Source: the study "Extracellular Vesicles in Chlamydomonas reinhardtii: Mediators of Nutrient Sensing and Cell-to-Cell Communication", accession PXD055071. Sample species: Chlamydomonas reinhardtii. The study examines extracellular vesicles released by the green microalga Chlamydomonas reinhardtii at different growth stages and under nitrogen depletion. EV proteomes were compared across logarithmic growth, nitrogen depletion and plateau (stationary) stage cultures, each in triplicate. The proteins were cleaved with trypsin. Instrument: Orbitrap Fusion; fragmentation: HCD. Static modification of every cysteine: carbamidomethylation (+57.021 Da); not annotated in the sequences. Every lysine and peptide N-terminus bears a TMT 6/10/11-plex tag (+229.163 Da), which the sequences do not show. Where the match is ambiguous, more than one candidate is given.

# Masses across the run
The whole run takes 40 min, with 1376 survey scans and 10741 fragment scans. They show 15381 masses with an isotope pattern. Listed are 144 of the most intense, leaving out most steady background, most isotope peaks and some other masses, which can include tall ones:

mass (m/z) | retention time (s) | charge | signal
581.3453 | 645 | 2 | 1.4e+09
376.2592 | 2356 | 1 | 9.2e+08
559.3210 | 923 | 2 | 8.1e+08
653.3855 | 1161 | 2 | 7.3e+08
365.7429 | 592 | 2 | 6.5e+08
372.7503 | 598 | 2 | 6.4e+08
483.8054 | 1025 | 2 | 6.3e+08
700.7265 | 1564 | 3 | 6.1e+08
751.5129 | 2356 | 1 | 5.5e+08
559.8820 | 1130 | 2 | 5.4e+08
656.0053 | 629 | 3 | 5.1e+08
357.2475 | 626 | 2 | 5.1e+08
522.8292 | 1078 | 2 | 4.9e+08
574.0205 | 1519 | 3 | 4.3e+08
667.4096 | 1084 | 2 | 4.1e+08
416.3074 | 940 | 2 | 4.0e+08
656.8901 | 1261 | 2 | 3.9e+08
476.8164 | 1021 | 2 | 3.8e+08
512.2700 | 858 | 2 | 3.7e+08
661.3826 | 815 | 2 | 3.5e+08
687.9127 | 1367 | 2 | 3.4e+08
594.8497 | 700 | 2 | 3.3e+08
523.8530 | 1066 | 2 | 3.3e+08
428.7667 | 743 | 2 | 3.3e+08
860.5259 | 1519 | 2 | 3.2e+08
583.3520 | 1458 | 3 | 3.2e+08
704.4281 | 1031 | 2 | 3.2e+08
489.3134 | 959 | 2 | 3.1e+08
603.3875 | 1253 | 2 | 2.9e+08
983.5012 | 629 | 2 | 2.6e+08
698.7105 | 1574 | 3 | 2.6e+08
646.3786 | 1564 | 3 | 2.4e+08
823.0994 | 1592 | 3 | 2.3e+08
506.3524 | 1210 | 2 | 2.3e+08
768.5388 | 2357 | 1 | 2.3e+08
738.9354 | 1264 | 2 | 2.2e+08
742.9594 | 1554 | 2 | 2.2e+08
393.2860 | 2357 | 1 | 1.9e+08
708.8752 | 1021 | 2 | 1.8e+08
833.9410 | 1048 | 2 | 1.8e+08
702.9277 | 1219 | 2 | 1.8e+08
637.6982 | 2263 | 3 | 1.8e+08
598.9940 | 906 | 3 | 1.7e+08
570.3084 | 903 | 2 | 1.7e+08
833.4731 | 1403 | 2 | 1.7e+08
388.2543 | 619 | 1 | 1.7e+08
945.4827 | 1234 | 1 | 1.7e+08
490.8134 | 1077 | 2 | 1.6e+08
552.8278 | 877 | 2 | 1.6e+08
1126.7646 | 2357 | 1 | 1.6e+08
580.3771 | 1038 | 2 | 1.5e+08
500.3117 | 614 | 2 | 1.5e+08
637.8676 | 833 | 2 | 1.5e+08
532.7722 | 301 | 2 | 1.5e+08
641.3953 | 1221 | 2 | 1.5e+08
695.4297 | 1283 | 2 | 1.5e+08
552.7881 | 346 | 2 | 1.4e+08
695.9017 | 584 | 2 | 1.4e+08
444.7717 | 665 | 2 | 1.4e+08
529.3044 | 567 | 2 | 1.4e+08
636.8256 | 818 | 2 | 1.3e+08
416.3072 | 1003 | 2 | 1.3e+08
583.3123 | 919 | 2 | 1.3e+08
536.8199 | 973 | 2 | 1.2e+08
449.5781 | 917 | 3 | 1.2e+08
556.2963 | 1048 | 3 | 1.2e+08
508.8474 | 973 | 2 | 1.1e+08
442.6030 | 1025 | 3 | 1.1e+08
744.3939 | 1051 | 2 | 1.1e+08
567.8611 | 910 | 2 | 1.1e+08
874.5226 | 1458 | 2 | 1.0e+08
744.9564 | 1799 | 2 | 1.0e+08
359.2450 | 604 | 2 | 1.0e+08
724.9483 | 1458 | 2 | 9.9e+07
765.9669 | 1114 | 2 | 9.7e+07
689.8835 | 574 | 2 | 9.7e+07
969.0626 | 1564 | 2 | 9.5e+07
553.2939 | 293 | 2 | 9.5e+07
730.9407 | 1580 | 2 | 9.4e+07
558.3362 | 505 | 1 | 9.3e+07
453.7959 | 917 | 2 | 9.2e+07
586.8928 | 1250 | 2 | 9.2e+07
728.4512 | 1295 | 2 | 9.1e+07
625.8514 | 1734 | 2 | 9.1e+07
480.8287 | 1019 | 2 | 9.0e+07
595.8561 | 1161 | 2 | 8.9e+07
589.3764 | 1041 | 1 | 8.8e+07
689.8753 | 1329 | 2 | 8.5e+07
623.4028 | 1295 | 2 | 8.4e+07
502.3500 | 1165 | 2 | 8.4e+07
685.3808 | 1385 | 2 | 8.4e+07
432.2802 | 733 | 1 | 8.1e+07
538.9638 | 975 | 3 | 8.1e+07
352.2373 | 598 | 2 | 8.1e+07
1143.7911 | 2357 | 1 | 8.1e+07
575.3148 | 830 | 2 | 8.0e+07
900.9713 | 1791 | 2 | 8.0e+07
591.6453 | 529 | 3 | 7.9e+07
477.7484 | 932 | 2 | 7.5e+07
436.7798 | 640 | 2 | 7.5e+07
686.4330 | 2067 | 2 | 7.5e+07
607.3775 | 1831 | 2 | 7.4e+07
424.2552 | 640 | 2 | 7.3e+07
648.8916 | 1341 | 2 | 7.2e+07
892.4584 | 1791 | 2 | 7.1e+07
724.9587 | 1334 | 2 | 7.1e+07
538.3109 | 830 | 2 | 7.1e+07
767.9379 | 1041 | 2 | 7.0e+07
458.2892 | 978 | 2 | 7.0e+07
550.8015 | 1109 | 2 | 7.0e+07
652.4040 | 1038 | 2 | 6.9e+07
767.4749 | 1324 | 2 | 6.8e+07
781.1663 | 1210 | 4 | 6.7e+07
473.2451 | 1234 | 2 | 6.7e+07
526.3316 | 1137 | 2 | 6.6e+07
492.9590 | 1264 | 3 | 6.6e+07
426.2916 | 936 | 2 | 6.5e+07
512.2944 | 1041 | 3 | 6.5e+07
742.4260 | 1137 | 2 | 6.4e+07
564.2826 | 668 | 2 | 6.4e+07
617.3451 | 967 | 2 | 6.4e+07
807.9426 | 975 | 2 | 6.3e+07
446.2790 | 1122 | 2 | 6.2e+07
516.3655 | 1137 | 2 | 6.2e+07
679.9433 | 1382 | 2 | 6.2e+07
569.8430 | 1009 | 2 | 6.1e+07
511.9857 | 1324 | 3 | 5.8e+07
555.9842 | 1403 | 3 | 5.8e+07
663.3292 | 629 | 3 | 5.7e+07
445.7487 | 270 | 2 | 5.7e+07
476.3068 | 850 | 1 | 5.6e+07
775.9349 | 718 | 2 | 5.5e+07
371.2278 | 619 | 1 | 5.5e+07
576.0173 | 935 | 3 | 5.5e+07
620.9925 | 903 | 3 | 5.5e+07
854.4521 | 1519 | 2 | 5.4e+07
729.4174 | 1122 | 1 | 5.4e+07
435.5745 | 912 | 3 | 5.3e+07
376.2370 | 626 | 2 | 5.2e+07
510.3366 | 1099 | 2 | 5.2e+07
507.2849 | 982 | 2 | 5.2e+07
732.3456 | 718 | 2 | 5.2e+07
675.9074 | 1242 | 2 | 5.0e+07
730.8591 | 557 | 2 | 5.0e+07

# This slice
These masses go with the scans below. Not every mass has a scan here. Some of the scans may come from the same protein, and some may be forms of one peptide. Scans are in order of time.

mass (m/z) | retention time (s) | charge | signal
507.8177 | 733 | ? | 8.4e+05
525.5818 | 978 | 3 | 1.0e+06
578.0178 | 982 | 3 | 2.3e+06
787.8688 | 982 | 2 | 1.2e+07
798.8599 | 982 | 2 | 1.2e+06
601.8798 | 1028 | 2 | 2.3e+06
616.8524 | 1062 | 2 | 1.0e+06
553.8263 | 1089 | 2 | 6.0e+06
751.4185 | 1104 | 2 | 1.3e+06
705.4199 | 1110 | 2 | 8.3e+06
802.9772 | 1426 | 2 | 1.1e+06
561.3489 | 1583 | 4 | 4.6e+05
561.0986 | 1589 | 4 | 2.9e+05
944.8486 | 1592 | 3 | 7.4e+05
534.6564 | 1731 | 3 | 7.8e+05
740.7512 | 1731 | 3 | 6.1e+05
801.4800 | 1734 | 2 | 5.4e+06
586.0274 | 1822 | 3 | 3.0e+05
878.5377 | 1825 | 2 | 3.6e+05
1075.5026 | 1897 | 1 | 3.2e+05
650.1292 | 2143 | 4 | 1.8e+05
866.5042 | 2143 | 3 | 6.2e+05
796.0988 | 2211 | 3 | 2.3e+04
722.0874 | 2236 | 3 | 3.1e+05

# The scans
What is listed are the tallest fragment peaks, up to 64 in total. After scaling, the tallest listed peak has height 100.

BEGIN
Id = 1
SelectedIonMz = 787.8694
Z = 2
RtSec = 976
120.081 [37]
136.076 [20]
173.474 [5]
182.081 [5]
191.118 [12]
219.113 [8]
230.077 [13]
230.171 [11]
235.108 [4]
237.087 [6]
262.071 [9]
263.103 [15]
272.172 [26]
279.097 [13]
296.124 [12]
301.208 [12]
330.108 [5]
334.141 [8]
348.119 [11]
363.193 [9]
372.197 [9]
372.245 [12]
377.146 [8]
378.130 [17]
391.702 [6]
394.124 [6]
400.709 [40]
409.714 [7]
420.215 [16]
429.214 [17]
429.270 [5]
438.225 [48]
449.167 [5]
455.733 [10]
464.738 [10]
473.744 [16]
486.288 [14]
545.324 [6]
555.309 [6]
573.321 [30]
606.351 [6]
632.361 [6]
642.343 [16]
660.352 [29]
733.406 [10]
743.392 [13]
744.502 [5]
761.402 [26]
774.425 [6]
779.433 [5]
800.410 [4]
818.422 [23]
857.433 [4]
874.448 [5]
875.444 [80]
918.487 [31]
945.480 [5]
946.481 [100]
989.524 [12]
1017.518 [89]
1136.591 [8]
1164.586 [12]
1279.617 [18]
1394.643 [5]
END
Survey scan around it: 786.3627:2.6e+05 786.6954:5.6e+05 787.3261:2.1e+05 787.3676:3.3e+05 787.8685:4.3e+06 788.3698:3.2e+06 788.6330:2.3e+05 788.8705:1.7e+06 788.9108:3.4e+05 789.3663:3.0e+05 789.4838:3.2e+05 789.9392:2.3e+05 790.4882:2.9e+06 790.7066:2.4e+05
Putative peptide: AAGGSSTGGAAFDNY - firm, 99%
Protein: Phototropin (PHOT, Q8LPD9)
Assignments:
120.08	F immonium
136.08	Y immonium
182.08	y(1)
191.12	internal AF-CO
219.11	internal AF
230.08	internal DN
230.17	intact tag
235.11	internal FD-CO
263.10	internal FD
279.10	y(2)-NH3
296.12	y(2)
301.21	b(1)
334.14	internal AFD
372.25	b(2)
377.15	internal FDN
394.12	y(3)-NH3
429.27	b(3)
486.29	b(4)
545.32	a(5)
555.31	b(5)-H2O
573.32	b(5)
632.36	a(6)
642.34	b(6)-H2O
660.35	b(6)
733.41	a(7)
743.39	b(7)-H2O
761.40	b(7)
800.41	b(8)-H2O
818.42	b(8)
857.43	b(9)-H2O
875.44	b(9)
918.49	a(10)
946.48	b(10)
989.52	a(11)
1017.52	b(11)
1136.59	a(12)
1164.59	b(12)
1279.62	b(13)

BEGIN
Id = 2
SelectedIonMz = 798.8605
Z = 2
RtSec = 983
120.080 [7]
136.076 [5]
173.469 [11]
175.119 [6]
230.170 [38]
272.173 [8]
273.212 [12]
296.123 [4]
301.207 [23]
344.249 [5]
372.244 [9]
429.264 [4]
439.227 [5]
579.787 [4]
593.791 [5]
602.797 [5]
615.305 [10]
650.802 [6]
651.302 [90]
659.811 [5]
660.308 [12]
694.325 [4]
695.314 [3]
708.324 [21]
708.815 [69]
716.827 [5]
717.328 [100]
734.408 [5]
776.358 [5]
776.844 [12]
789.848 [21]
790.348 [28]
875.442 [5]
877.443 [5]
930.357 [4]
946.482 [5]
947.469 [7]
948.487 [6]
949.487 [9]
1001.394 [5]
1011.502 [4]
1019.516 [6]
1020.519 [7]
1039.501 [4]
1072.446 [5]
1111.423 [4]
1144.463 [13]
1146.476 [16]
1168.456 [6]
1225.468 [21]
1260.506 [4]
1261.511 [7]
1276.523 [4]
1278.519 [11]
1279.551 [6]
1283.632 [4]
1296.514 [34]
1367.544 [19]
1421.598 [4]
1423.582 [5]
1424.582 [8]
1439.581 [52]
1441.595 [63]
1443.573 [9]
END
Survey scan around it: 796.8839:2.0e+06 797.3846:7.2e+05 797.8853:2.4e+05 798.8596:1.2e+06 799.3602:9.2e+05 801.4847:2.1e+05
Relative to scan 1, the neutral mass is about 21.98 Da heavier. The peaks in common include that scan's b(1), b(2), b(3), b(9), b(10) and y(2).
Putative peptide: AAGGSSTGGAAFDNY + a sodium ion in place of a proton (+21.982 Da) (site open) - good, 90%
Protein: Phototropin (PHOT, Q8LPD9)
Assignments:
120.08	F immonium
136.08	Y immonium
230.17	intact tag
273.21	a(1)
296.12	y(2)
301.21	b(1)
344.25	a(2)
372.24	b(2)
429.26	b(3)
789.85	precursor-H2O++
790.35	precursor-NH3++
875.44	b(9)
946.48	b(10)
1111.42	y(11)
1168.46	y(12)
1225.47	y(13)
1278.52	y(14)-H2O
1296.51	y(14)

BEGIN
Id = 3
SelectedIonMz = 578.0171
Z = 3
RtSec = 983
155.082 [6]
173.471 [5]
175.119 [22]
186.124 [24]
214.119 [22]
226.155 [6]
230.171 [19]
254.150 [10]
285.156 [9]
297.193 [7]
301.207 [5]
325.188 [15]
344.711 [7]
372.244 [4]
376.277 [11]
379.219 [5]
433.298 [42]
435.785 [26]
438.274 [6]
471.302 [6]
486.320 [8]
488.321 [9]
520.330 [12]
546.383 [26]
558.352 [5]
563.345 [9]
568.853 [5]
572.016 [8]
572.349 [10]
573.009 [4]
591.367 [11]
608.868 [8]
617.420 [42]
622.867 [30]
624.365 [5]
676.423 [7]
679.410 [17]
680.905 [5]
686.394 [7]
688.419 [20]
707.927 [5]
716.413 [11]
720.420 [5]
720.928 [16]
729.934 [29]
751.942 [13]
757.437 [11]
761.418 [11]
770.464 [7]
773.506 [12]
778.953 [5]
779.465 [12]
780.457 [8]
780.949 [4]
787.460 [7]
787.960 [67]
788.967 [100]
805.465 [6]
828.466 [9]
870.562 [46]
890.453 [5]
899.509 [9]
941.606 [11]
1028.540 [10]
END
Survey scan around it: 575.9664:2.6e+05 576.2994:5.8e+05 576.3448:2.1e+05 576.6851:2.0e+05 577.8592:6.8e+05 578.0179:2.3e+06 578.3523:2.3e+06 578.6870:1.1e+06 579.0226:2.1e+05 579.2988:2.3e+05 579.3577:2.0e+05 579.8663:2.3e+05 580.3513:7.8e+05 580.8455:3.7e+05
Putative peptide: AAIKEGSELTVR - firm, 99%
Protein: Phototropin (PHOT, Q8LPD9)
Assignments:
175.12	y(1)
230.17	intact tag
301.21	b(1)
372.24	b(2)
486.32	b(5)++
488.32	y(4)
558.35	b(7)++
572.02	precursor-H2O+++
572.35	precursor-NH3+++
622.87	b(8)++
624.37	y(9)++
679.41	b(9)++
680.91	y(10)++
686.39	y(6)-H2O
720.93	b(10)-H2O++
729.93	b(10)++
761.42	y(7)
770.46	b(11)-H2O++
779.47	b(11)++
890.45	y(8)

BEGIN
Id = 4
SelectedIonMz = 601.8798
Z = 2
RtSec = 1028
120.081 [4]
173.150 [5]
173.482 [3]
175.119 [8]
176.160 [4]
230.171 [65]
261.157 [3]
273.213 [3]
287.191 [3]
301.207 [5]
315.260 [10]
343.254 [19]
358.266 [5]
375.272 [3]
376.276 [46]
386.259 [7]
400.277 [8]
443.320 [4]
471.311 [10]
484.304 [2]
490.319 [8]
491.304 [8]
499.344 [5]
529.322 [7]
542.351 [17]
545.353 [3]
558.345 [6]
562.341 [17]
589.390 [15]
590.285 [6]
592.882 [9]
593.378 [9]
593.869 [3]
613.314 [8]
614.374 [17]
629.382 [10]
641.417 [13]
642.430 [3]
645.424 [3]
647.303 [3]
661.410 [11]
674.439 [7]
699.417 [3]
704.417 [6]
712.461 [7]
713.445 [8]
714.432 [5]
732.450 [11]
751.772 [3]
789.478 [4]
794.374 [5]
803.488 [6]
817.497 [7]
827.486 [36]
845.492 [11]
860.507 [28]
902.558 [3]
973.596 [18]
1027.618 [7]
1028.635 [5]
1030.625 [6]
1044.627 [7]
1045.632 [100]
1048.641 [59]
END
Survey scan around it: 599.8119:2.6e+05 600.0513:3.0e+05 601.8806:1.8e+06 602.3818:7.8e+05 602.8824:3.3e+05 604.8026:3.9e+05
Putative peptide: LGAAVADK - firm, 99%
Protein: Chloroplast triosephosphate isomerase (TIM, Q5S7Y5)
Assignments:
230.17	intact tag
315.26	a(1)
343.25	b(1)
358.27	y(1)-H2O
376.28	y(1)
400.28	b(2)
443.32	a(3)
471.31	b(3)
491.30	y(2)
542.35	b(4)
562.34	y(3)
592.88	precursor-H2O++
641.42	b(5)
661.41	y(4)
712.46	b(6)
714.43	y(5)-H2O
732.45	y(5)
803.49	y(6)
827.49	b(7)
860.51	y(7)

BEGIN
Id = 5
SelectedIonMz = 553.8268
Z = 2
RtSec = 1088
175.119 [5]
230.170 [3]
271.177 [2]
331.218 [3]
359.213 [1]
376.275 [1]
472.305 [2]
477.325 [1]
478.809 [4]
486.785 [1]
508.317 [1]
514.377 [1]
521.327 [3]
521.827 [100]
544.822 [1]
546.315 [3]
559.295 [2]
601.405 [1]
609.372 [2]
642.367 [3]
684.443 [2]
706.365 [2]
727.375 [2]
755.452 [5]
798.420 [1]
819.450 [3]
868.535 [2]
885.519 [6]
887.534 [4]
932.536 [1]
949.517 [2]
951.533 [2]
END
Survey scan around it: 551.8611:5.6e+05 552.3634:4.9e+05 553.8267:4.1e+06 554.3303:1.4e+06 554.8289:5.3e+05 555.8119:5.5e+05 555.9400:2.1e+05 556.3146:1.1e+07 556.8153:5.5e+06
Putative peptide: EM(ox)SLLLR - good, 90%
Protein: ATP synthase subunit alpha, chloroplastic (atpA, P26526)
Assignments:
175.12	y(1)
230.17	intact tag
271.18	y(2)-NH3
331.22	a(1)
359.21	b(1)
514.38	y(4)
521.83	precursor-CH4SO++
544.82	precursor-H2O++
601.41	y(5)
642.37	b(4)-CH4SO
684.44	y(6)-CH4SO
706.37	b(4)
755.45	b(5)-CH4SO
819.45	b(5)
868.54	b(6)-CH4SO
932.54	b(6)

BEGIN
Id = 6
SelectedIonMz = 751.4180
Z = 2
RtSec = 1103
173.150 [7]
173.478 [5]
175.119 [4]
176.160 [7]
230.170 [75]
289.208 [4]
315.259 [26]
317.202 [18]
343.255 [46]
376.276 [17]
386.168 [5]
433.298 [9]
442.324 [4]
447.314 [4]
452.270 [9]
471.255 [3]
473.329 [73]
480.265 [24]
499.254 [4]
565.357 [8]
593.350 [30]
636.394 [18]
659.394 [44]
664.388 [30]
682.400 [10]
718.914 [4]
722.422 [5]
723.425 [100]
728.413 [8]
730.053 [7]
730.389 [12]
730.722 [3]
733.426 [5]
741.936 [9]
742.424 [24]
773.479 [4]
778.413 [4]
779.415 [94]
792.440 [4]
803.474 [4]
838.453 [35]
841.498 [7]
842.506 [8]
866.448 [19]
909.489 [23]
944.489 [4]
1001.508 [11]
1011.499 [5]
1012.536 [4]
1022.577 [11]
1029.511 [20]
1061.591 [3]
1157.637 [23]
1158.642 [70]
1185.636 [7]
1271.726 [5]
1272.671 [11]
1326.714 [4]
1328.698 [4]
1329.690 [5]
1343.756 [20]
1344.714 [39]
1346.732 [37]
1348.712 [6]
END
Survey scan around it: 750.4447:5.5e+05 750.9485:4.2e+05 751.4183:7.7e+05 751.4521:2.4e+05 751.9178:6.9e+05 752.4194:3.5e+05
Putative peptide: SYLAN(deam)SYPK - firm, 99%
Protein: ATP synthase subunit alpha, chloroplastic (atpA, P26526)
Assignments:
230.17	intact tag
289.21	a(1)
317.20	b(1)
376.28	y(1)
452.27	a(2)
473.33	y(2)
480.27	b(2)
565.36	a(3)
593.35	b(3)
636.39	y(3)
664.39	b(4)
723.43	y(4)
779.42	b(5)
838.45	y(5)
866.45	b(6)
909.49	y(6)
1011.50	b(7)-H2O
1022.58	y(7)
1029.51	b(7)
1185.64	y(8)

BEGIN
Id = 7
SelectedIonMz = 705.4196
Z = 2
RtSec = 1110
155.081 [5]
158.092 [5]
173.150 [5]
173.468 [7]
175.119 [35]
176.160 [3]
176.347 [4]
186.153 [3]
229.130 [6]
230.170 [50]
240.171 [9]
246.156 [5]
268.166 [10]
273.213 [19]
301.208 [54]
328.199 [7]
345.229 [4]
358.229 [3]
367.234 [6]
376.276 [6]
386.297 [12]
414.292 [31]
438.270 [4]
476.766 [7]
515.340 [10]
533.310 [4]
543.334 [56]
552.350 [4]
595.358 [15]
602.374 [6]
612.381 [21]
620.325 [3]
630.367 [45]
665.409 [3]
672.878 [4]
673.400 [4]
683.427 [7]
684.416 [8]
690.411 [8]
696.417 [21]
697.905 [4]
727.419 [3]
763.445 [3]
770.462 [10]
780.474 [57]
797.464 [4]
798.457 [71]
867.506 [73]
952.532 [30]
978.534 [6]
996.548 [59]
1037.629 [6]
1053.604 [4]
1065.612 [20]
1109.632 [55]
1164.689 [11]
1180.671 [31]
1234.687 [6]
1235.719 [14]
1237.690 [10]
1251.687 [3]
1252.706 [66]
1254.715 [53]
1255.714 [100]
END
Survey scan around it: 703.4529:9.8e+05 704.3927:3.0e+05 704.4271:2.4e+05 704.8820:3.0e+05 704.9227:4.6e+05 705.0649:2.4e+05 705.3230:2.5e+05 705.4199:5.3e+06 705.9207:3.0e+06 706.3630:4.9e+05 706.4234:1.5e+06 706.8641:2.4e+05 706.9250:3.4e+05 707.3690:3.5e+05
Putative peptide: AIESPAPGIVAR - firm, 99%
Protein: ATP synthase subunit alpha, chloroplastic (atpA, P26526)
Assignments:
155.08	internal PG
158.09	y(1)-NH3
175.12	y(1)
229.13	y(2)-NH3
230.17	intact tag
246.16	y(2)
268.17	internal PGI
273.21	a(1)
301.21	b(1)
328.20	y(3)-NH3
345.23	y(3)
367.23	internal PGIV
386.30	a(2)
414.29	b(2)
438.27	internal PGIVA
543.33	b(3)
595.36	y(6)-NH3
602.37	a(4)
612.38	y(6)
630.37	b(4)
683.43	y(7)
696.42	precursor-H2O++
727.42	b(5)
763.45	y(8)-NH3
770.46	a(6)
780.47	y(8)
798.46	b(6)
867.51	y(9)
952.53	b(8)
978.53	y(10)-H2O
996.55	y(10)
1065.61	b(9)
1109.63	y(11)
1164.69	b(10)
1235.72	b(11)

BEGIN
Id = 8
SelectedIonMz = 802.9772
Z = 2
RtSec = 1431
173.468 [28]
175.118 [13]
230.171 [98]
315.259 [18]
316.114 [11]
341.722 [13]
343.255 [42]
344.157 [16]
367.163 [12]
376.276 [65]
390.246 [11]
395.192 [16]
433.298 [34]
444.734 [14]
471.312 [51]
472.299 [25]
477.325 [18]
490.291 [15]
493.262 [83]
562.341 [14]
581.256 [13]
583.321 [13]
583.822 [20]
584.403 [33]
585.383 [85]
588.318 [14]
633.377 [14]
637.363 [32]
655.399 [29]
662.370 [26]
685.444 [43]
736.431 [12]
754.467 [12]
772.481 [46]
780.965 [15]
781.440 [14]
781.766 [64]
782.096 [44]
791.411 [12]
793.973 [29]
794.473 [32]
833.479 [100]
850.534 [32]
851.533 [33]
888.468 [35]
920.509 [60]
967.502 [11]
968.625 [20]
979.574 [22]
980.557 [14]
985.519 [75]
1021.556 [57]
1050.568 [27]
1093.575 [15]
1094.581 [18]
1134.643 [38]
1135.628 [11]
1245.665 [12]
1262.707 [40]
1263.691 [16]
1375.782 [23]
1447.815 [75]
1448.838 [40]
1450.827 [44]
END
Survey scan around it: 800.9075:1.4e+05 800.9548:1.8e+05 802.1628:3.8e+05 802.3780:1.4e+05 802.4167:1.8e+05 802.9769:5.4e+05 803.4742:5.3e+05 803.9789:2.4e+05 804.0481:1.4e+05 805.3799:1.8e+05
Putative peptide: LQLTSPVCTK - firm, 99%
Protein: Elongation factor Tu, chloroplastic (CHLRE_02g098450v5, A8I232)
Assignments:
230.17	intact tag
315.26	a(1)
343.26	b(1)
376.28	y(1)
471.31	b(2)
477.33	y(2)
584.40	b(3)
637.36	y(3)
685.44	b(4)
736.43	y(4)
754.47	b(5)-H2O
772.48	b(5)
793.97	precursor-H2O++
794.47	precursor-NH3++
833.48	y(5)
851.53	b(6)-H2O
920.51	y(6)
1021.56	y(7)
1134.64	y(8)
1245.67	y(9)-NH3
1262.71	y(9)
Probable second peptide in the scan: LELPPAEEGAAAGGAGGAGASAGGAPPEGGDGK (4+), giving y(2) 433.30, b(2) 472.30, b(3) 585.38, y(5) 662.37, y(6) 791.41, y(7) 888.47, b(7) 979.57, y(8) 985.52

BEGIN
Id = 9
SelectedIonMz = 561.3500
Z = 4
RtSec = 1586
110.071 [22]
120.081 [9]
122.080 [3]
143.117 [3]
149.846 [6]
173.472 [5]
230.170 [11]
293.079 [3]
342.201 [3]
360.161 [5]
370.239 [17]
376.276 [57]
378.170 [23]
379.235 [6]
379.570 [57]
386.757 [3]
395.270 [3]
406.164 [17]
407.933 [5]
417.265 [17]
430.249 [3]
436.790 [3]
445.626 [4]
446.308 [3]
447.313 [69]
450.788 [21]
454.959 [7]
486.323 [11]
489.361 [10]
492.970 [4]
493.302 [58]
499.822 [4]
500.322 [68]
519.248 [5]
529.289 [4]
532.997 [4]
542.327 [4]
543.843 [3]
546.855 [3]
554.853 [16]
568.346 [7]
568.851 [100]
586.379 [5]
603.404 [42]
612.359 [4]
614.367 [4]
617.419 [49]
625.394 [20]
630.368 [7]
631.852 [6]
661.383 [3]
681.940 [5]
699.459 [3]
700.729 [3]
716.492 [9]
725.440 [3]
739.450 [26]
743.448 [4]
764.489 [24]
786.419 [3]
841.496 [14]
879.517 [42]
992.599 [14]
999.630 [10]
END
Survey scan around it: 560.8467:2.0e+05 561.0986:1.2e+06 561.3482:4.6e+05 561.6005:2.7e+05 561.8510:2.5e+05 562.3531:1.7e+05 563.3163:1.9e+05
Putative peptide: KANQVHIIDFGLAK as its M+1 isotope - firm, 99%
Protein: non-specific serine/threonine protein kinase (CHLRE_12g549750v5, A8IYG8)
Assignments:
110.07	H immonium
120.08	F immonium
230.17	intact tag
342.20	internal IID
376.28	y(1)
379.57	b(6)+++
386.76	b(3)++
417.27	b(7)+++
447.31	y(2)
450.79	b(4)++
454.96	b(8)+++
493.30	b(9)+++
500.32	b(5)++
542.33	b(10)+++
568.85	b(6)++
617.42	y(4)
625.39	b(7)++
681.94	b(8)++
739.45	b(9)++
764.49	y(5)
841.50	b(11)++
879.52	y(6)
992.60	y(7)
999.63	b(5)

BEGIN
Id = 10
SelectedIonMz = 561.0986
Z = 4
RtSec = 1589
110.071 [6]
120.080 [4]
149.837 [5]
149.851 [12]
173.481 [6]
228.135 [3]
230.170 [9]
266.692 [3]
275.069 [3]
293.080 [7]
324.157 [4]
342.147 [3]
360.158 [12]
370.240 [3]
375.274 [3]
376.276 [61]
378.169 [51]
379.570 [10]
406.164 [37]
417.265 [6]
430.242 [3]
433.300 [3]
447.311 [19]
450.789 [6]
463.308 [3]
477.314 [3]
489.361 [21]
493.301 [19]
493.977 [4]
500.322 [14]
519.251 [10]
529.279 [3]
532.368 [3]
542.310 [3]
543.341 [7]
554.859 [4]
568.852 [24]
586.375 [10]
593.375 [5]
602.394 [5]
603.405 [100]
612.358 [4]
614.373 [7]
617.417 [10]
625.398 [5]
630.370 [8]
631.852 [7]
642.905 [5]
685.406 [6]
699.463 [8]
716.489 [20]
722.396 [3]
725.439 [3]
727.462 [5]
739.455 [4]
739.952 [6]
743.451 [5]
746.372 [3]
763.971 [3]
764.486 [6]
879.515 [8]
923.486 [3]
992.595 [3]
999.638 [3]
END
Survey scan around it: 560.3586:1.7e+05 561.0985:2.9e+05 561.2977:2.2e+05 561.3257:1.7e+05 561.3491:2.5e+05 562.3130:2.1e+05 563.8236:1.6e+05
Putative peptide: KANQVHIIDFGLAK - firm, 99%
Protein: non-specific serine/threonine protein kinase (CHLRE_12g549750v5, A8IYG8)
Assignments:
110.07	H immonium
120.08	F immonium
230.17	intact tag
376.28	y(1)
379.57	b(6)+++
417.27	b(7)+++
447.31	y(2)
450.79	b(4)++
493.30	b(9)+++
500.32	b(5)++
568.85	b(6)++
617.42	y(4)
625.40	b(7)++
739.46	b(9)++
739.95	b(9)++ M+1
764.49	y(5)
879.52	y(6)
992.60	y(7)
999.64	b(5)

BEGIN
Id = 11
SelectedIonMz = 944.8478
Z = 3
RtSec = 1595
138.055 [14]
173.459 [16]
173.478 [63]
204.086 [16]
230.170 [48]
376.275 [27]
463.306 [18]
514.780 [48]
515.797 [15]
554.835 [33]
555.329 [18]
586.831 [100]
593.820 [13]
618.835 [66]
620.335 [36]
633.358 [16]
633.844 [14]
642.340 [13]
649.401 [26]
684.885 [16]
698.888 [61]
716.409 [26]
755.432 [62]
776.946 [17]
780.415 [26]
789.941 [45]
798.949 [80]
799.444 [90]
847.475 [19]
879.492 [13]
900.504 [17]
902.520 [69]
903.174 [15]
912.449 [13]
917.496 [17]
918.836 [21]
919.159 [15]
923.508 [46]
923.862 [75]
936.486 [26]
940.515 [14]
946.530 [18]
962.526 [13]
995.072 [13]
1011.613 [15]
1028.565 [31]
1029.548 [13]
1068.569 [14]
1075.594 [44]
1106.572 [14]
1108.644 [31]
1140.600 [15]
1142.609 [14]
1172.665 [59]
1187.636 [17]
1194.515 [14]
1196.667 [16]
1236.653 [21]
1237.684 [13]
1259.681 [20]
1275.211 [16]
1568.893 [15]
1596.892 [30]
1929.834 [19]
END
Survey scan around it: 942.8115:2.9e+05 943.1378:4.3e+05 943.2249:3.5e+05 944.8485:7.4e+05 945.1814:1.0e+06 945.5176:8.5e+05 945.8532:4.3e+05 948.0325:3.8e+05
Putative peptide: VLGREEDGTPILSPPVVM(ox)SM(ox)SK - firm, 99%
Protein: Ysc84 actin-binding domain-containing protein (CHLRE_12g541400v5, A0A2K3D6V9)
Assignments:
230.17	intact tag
376.28	y(1)
463.31	y(2)
514.78	b(7)++
586.83	y(9)-CH4SO++
593.82	b(9)++
618.84	y(9)++
642.34	b(10)++
698.89	b(11)++
755.43	b(12)++
780.42	y(5)-CH4SO
789.94	b(13)-H2O++
798.95	b(13)++
799.44	b(13)++ M+1
847.48	b(14)++
995.07	b(17)++
1028.57	b(7)
1068.57	b(18)++
1172.67	y(9)-CH4SO
1236.65	y(9)
1568.89	a(13)
1596.89	b(13)

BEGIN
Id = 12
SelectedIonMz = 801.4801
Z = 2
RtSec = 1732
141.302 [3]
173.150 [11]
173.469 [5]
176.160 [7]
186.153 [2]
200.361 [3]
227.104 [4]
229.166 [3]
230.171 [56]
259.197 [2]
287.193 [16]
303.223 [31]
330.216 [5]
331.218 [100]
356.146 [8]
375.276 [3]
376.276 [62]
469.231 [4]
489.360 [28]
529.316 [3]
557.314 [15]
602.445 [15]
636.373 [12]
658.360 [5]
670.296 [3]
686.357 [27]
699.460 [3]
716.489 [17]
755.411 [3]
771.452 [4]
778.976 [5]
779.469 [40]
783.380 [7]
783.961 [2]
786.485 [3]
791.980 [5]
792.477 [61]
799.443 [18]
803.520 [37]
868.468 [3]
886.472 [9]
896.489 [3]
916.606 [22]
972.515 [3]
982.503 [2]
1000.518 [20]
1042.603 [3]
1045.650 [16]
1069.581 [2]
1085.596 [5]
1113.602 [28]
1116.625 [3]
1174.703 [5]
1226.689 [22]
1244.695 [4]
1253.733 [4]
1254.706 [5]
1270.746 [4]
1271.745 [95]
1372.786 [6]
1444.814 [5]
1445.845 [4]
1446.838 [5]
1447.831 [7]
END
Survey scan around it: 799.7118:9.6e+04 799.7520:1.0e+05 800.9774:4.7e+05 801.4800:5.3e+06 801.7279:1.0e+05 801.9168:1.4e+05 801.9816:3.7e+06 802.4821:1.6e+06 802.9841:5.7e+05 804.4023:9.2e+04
Putative peptide: TPEELSNLIK - firm, 99%
Protein: ATP synthase subunit alpha, chloroplastic (atpA, P26526)
Assignments:
227.10	internal PE
230.17	intact tag
303.22	a(1)
331.22	b(1)
356.15	internal PEE
376.28	y(1)
469.23	internal PEEL
489.36	y(2)
529.32	a(3)
557.31	b(3)
602.45	y(3)
636.37	y(9)++
658.36	a(4)
686.36	b(4)
699.46	y(4)-NH3
716.49	y(4)
771.45	a(5)
792.48	precursor-H2O++
799.44	b(5)
803.52	y(5)
868.47	b(6)-H2O
886.47	b(6)
916.61	y(6)
982.50	b(7)-H2O
1000.52	b(7)
1045.65	y(7)
1113.60	b(8)
1226.69	b(9)
1253.73	y(9)-H2O
1271.75	y(9)

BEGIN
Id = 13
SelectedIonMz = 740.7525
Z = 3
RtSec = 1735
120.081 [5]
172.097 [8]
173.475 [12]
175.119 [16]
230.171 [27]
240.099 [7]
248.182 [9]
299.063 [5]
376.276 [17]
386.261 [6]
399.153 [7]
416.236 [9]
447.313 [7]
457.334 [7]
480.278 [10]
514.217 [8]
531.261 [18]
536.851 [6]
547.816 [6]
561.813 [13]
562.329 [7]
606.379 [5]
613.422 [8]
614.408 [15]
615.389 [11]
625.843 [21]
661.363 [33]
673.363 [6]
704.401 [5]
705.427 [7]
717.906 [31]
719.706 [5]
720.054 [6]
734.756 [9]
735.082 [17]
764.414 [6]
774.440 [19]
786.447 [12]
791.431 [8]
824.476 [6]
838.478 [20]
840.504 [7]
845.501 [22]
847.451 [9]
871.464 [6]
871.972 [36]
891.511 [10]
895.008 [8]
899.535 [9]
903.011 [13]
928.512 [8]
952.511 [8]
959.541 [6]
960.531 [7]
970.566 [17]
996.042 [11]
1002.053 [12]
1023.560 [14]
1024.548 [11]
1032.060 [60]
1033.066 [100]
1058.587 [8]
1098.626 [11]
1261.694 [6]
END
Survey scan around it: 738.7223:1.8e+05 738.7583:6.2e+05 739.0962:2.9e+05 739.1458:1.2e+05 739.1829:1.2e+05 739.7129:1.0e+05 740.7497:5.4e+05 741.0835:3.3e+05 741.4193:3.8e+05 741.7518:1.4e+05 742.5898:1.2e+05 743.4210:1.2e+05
Putative peptide: ADDKAYQALLQLQER - firm, 99%
Protein: Phototropin (PHOT, Q8LPD9)
Assignments:
175.12	y(1)
230.17	intact tag
416.24	b(2)
480.28	b(5)++
531.26	b(3)
561.81	b(6)++
625.84	b(7)++
661.36	b(8)++
673.36	y(5)
717.91	b(9)++
734.76	precursor-H2O+++
735.08	precursor-NH3+++
774.44	b(10)++
786.45	y(6)
838.48	b(11)++
845.50	y(12)++
895.01	b(12)++
899.54	y(7)
903.01	y(13)++
959.54	b(5)
960.53	y(14)++
970.57	y(8)
1023.56	b(14)++
1098.63	y(9)
1261.69	y(10)

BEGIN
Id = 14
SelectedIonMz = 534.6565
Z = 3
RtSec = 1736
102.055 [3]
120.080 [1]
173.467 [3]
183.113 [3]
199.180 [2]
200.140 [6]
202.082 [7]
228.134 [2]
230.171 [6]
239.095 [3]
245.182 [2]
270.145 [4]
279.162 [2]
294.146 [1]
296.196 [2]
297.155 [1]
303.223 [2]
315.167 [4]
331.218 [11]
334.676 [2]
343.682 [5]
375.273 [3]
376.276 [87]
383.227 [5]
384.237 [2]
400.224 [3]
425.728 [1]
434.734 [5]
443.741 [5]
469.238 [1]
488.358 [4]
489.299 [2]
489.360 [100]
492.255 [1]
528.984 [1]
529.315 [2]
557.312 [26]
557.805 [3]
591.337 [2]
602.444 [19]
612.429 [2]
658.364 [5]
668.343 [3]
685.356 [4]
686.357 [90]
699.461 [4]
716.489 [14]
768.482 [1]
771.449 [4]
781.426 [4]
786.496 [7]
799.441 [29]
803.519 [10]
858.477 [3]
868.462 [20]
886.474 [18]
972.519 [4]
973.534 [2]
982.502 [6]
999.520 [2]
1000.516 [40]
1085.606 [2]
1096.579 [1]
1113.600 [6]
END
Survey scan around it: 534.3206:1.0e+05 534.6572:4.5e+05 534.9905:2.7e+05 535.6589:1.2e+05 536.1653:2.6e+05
Same neutral mass as scan 12, in a different charge state and at about the same time. Recurring here: that scan's b(6), b(7), b(8), y(1), y(2), y(3), y(4) and y(5).
Putative peptide: TPEELSNLIK - firm, 99%
Protein: ATP synthase subunit alpha, chloroplastic (atpA, P26526)
Assignments:
102.06	E immonium
200.14	internal NL-CO
202.08	internal SN
228.13	internal NL
230.17	intact tag
245.18	y(2)++
297.16	internal LSN-H2O
303.22	a(1)
315.17	internal LSN
331.22	b(1)
376.28	y(1)
489.36	y(2)
528.98	precursor-NH3+++
529.32	a(3)
557.31	b(3)
602.44	y(3)
658.36	a(4)
668.34	b(4)-H2O
686.36	b(4)
699.46	y(4)-NH3
716.49	y(4)
771.45	a(5)
781.43	b(5)-H2O
786.50	y(5)-NH3
799.44	b(5)
803.52	y(5)
858.48	a(6)
868.46	b(6)-H2O
886.47	b(6)
972.52	a(7)
982.50	b(7)-H2O
1000.52	b(7)
1085.61	a(8)
1096.58	b(8)-NH3
1113.60	b(8)

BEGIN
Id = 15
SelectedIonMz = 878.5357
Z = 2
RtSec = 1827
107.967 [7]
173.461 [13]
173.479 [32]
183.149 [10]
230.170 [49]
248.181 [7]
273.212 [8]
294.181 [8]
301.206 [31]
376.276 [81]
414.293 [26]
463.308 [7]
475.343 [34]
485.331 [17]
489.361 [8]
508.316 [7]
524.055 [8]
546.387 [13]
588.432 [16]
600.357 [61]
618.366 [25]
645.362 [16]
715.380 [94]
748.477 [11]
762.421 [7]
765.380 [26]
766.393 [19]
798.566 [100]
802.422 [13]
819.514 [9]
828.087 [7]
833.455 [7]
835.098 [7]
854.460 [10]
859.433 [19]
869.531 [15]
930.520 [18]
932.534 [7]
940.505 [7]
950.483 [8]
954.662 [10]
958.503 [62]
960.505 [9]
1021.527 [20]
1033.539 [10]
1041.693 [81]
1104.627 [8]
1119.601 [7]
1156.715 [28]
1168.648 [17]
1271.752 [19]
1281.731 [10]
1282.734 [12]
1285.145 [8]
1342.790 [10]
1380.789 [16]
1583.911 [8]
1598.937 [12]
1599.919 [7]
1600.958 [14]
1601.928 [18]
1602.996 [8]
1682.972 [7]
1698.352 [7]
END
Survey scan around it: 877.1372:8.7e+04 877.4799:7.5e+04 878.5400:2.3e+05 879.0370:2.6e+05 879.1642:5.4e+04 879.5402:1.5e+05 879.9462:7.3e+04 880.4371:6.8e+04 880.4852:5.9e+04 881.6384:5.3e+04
Putative peptide: ALADN(deam)SGVPLLVK - firm, 99%
Protein: Phototropin (PHOT, Q8LPD9)
Assignments:
230.17	intact tag
273.21	a(1)
301.21	b(1)
376.28	y(1)
414.29	b(2)
475.34	y(2)
485.33	b(3)
588.43	y(3)
600.36	b(4)
715.38	b(5)
798.57	y(5)
802.42	b(6)
859.43	b(7)
869.53	precursor-H2O++
940.51	b(8)-H2O
954.66	y(7)
958.50	b(8)
1041.69	y(8)
1156.72	y(9)
1168.65	b(10)
1271.75	y(10)
1281.73	b(11)
1282.73	b(11) M+1
1342.79	y(11)
1380.79	b(12)

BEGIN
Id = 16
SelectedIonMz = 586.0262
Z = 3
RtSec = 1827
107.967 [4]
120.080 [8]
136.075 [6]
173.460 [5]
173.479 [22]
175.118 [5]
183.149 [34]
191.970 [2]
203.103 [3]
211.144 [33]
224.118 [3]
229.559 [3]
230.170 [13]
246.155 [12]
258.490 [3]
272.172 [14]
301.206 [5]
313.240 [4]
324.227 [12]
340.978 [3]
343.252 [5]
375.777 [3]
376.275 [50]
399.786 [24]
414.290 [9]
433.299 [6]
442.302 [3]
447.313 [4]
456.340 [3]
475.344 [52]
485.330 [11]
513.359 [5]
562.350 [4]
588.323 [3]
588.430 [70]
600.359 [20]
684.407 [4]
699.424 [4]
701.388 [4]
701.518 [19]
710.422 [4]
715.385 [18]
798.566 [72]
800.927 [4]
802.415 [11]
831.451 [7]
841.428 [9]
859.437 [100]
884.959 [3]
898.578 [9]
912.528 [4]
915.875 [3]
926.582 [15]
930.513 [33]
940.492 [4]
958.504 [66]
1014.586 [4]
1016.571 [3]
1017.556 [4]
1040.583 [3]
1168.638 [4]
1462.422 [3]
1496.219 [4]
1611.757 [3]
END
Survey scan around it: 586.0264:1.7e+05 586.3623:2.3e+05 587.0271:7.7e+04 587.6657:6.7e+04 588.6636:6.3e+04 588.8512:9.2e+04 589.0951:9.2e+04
The same neutral mass as scan 15, in a different charge state and at about the same time. The peaks in common include that scan's b(6), b(7), b(8), b(10), y(1), y(2), y(3) and y(5).
Putative peptide: ALADN(deam)SGVPLLVK - firm, 99%
Protein: Phototropin (PHOT, Q8LPD9)
Assignments:
183.15	internal PL-CO
211.14	internal PL
230.17	intact tag
301.21	b(1)
324.23	internal PLL
376.28	y(1)
399.79	y(5)++
414.29	b(2)
475.34	y(2)
485.33	b(3)
588.43	y(3)
600.36	b(4)
701.52	y(4)
715.39	b(5)
798.57	y(5)
802.42	b(6)
841.43	b(7)-H2O
859.44	b(7)
930.51	a(8)
940.49	b(8)-H2O
958.50	b(8)
1168.64	b(10)

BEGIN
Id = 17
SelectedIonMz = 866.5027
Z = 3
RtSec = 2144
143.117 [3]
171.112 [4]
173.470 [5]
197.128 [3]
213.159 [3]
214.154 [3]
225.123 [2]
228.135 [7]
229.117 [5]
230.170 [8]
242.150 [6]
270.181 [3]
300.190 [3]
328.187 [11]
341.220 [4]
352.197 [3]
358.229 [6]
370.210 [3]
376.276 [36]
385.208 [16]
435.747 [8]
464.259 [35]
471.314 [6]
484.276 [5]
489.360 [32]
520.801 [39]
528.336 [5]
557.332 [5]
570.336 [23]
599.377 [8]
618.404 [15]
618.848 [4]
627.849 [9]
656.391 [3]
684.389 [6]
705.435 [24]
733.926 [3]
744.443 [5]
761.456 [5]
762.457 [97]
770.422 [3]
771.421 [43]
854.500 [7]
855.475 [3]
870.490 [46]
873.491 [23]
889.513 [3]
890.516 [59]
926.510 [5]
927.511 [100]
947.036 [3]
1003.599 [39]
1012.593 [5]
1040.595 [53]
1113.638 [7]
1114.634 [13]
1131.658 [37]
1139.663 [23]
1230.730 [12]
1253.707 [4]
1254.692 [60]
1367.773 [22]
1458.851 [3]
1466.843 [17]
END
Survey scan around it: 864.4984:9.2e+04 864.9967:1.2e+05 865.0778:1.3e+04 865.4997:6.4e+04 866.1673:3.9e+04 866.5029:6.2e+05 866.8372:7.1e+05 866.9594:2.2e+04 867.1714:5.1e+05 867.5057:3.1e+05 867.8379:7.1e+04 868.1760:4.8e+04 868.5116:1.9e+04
Putative peptide: QLGAGDVGLVDLVQLQGSELK - firm, 99%
Protein: Phototropin (PHOT, Q8LPD9)
Assignments:
143.12	internal LG-CO
171.11	internal LG
213.16	internal LV
214.15	internal QL-CO
228.14	internal VQ
229.12	internal DL
230.17	intact tag
242.15	internal QL
270.18	internal VGL
328.19	internal LVD
341.22	internal LVQ
358.23	b(1)
370.21	internal QLQ
376.28	y(1)
385.21	internal DVGL
471.31	b(2)
489.36	y(2)
528.34	b(3)
557.33	y(8)-H2O++
599.38	b(4)
618.40	y(3)
656.39	b(5)
705.44	y(4)
744.44	y(5)-H2O
762.46	y(5)
771.42	b(6)
870.49	b(7)
873.49	y(6)-NH3
890.52	y(6)
927.51	b(8)
1003.60	y(7)
1012.59	a(9)
1040.60	b(9)
1113.64	y(8)-H2O
1114.63	y(8)-NH3
1131.66	y(8)
1139.66	b(10)
1230.73	y(9)
1254.69	b(11)
1367.77	b(12)
1458.85	y(11)
1466.84	b(13)

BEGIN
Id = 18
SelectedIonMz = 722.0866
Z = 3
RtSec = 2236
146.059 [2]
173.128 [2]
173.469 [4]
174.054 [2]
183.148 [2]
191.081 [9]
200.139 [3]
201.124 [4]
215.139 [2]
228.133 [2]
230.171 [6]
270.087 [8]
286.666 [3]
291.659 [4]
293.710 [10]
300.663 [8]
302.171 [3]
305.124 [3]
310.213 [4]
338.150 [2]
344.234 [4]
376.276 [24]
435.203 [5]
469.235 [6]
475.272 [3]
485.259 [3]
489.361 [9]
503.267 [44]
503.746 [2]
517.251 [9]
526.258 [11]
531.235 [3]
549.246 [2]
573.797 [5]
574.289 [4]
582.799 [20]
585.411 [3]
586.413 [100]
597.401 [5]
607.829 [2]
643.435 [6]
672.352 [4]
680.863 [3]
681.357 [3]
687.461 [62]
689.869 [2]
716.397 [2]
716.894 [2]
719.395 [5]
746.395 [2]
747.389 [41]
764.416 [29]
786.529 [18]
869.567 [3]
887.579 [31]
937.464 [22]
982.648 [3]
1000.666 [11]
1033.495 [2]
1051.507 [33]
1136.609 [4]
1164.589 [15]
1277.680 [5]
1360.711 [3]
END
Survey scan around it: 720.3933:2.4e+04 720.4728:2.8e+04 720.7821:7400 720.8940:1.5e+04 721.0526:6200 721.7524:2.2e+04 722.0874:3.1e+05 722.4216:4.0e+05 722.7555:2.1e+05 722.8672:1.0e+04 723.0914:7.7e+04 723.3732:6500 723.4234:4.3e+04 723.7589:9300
Putative peptide: DGTPFW(kyn)NLLTVTPIK - good, 90%
Protein: Phototropin (PHOT, Q8LPD9)
Assignments:
173.13	internal TV-CO
200.14	internal NL-CO
201.12	internal TV
215.14	internal LT
228.13	internal NL
230.17	intact tag
293.71	y(3)++
302.17	internal TVT
305.12	internal W(kyn)N
338.15	internal FW(kyn)
344.23	y(4)++
376.28	y(1)
435.20	internal PFW(kyn)
475.27	a(3)
485.26	b(3)-H2O
489.36	y(2)
503.27	b(3)
549.25	internal PFW(kyn)N
586.41	y(3)
687.46	y(4)
719.40	a(5)
747.39	b(5)
786.53	y(5)
869.57	y(6)-H2O
887.58	y(6)
937.46	b(6)
982.65	y(7)-H2O
1000.67	y(7)
1033.50	b(7)-H2O
1051.51	b(7)
1164.59	b(8)
1277.68	b(9)
1360.71	b(10)-H2O

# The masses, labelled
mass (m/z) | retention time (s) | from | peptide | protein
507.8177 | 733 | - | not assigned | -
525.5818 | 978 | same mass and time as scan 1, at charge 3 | AAGGSSTGGAAFDNY | PHOT
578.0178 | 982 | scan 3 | AAIKEGSELTVR | PHOT
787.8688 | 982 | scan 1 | AAGGSSTGGAAFDNY | PHOT
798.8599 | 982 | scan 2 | AAGGSSTGGAAFDNY with a sodium ion in place of a proton (+21.982 Da); the site is not settled | PHOT
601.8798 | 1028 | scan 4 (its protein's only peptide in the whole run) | LGAAVADK | TIM (rests on one peptide)
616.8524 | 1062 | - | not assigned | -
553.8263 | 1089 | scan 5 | EM(ox)SLLLR | atpA
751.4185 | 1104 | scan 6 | SYLAN(deam)SYPK | atpA
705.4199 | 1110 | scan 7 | AIESPAPGIVAR | atpA
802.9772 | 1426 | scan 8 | LQLTSPVCTK | Elongation factor Tu, chloroplastic (A8I232)
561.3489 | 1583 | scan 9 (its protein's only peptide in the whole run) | KANQVHIIDFGLAK as its M+1 isotope | non-specific serine/threonine protein kinase (A8IYG8) (rests on one peptide)
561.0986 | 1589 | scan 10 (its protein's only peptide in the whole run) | KANQVHIIDFGLAK | non-specific serine/threonine protein kinase (A8IYG8) (rests on one peptide)
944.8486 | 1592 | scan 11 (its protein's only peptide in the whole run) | VLGREEDGTPILSPPVVM(ox)SM(ox)SK | Ysc84 actin-binding domain-containing protein (A0A2K3D6V9) (rests on one peptide)
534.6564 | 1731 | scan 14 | TPEELSNLIK | atpA
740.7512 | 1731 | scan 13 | ADDKAYQALLQLQER | PHOT
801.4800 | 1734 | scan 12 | TPEELSNLIK | atpA
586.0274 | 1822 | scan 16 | ALADN(deam)SGVPLLVK | PHOT
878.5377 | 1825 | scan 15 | ALADN(deam)SGVPLLVK | PHOT
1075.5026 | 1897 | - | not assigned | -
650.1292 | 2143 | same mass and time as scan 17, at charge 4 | QLGAGDVGLVDLVQLQGSELK | PHOT
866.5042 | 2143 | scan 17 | QLGAGDVGLVDLVQLQGSELK | PHOT
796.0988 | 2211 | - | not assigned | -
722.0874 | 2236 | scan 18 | DGTPFW(kyn)NLLTVTPIK | PHOT

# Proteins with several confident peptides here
- Scans 1, 2, 3, 13, 15, 16, 17 and 18: 6 peptides of Phototropin (PHOT, Q8LPD9). These scans cover residues 93-107, 131-143, 268-279, 381-395, 409-429 and 735-749 of its 749 residues.
- Scans 5, 6, 7, 12 and 14: 4 peptides of ATP synthase subunit alpha, chloroplastic (atpA, P26526). These scans cover residues 5-14, 129-140, 273-279 and 463-471 of its 508 residues.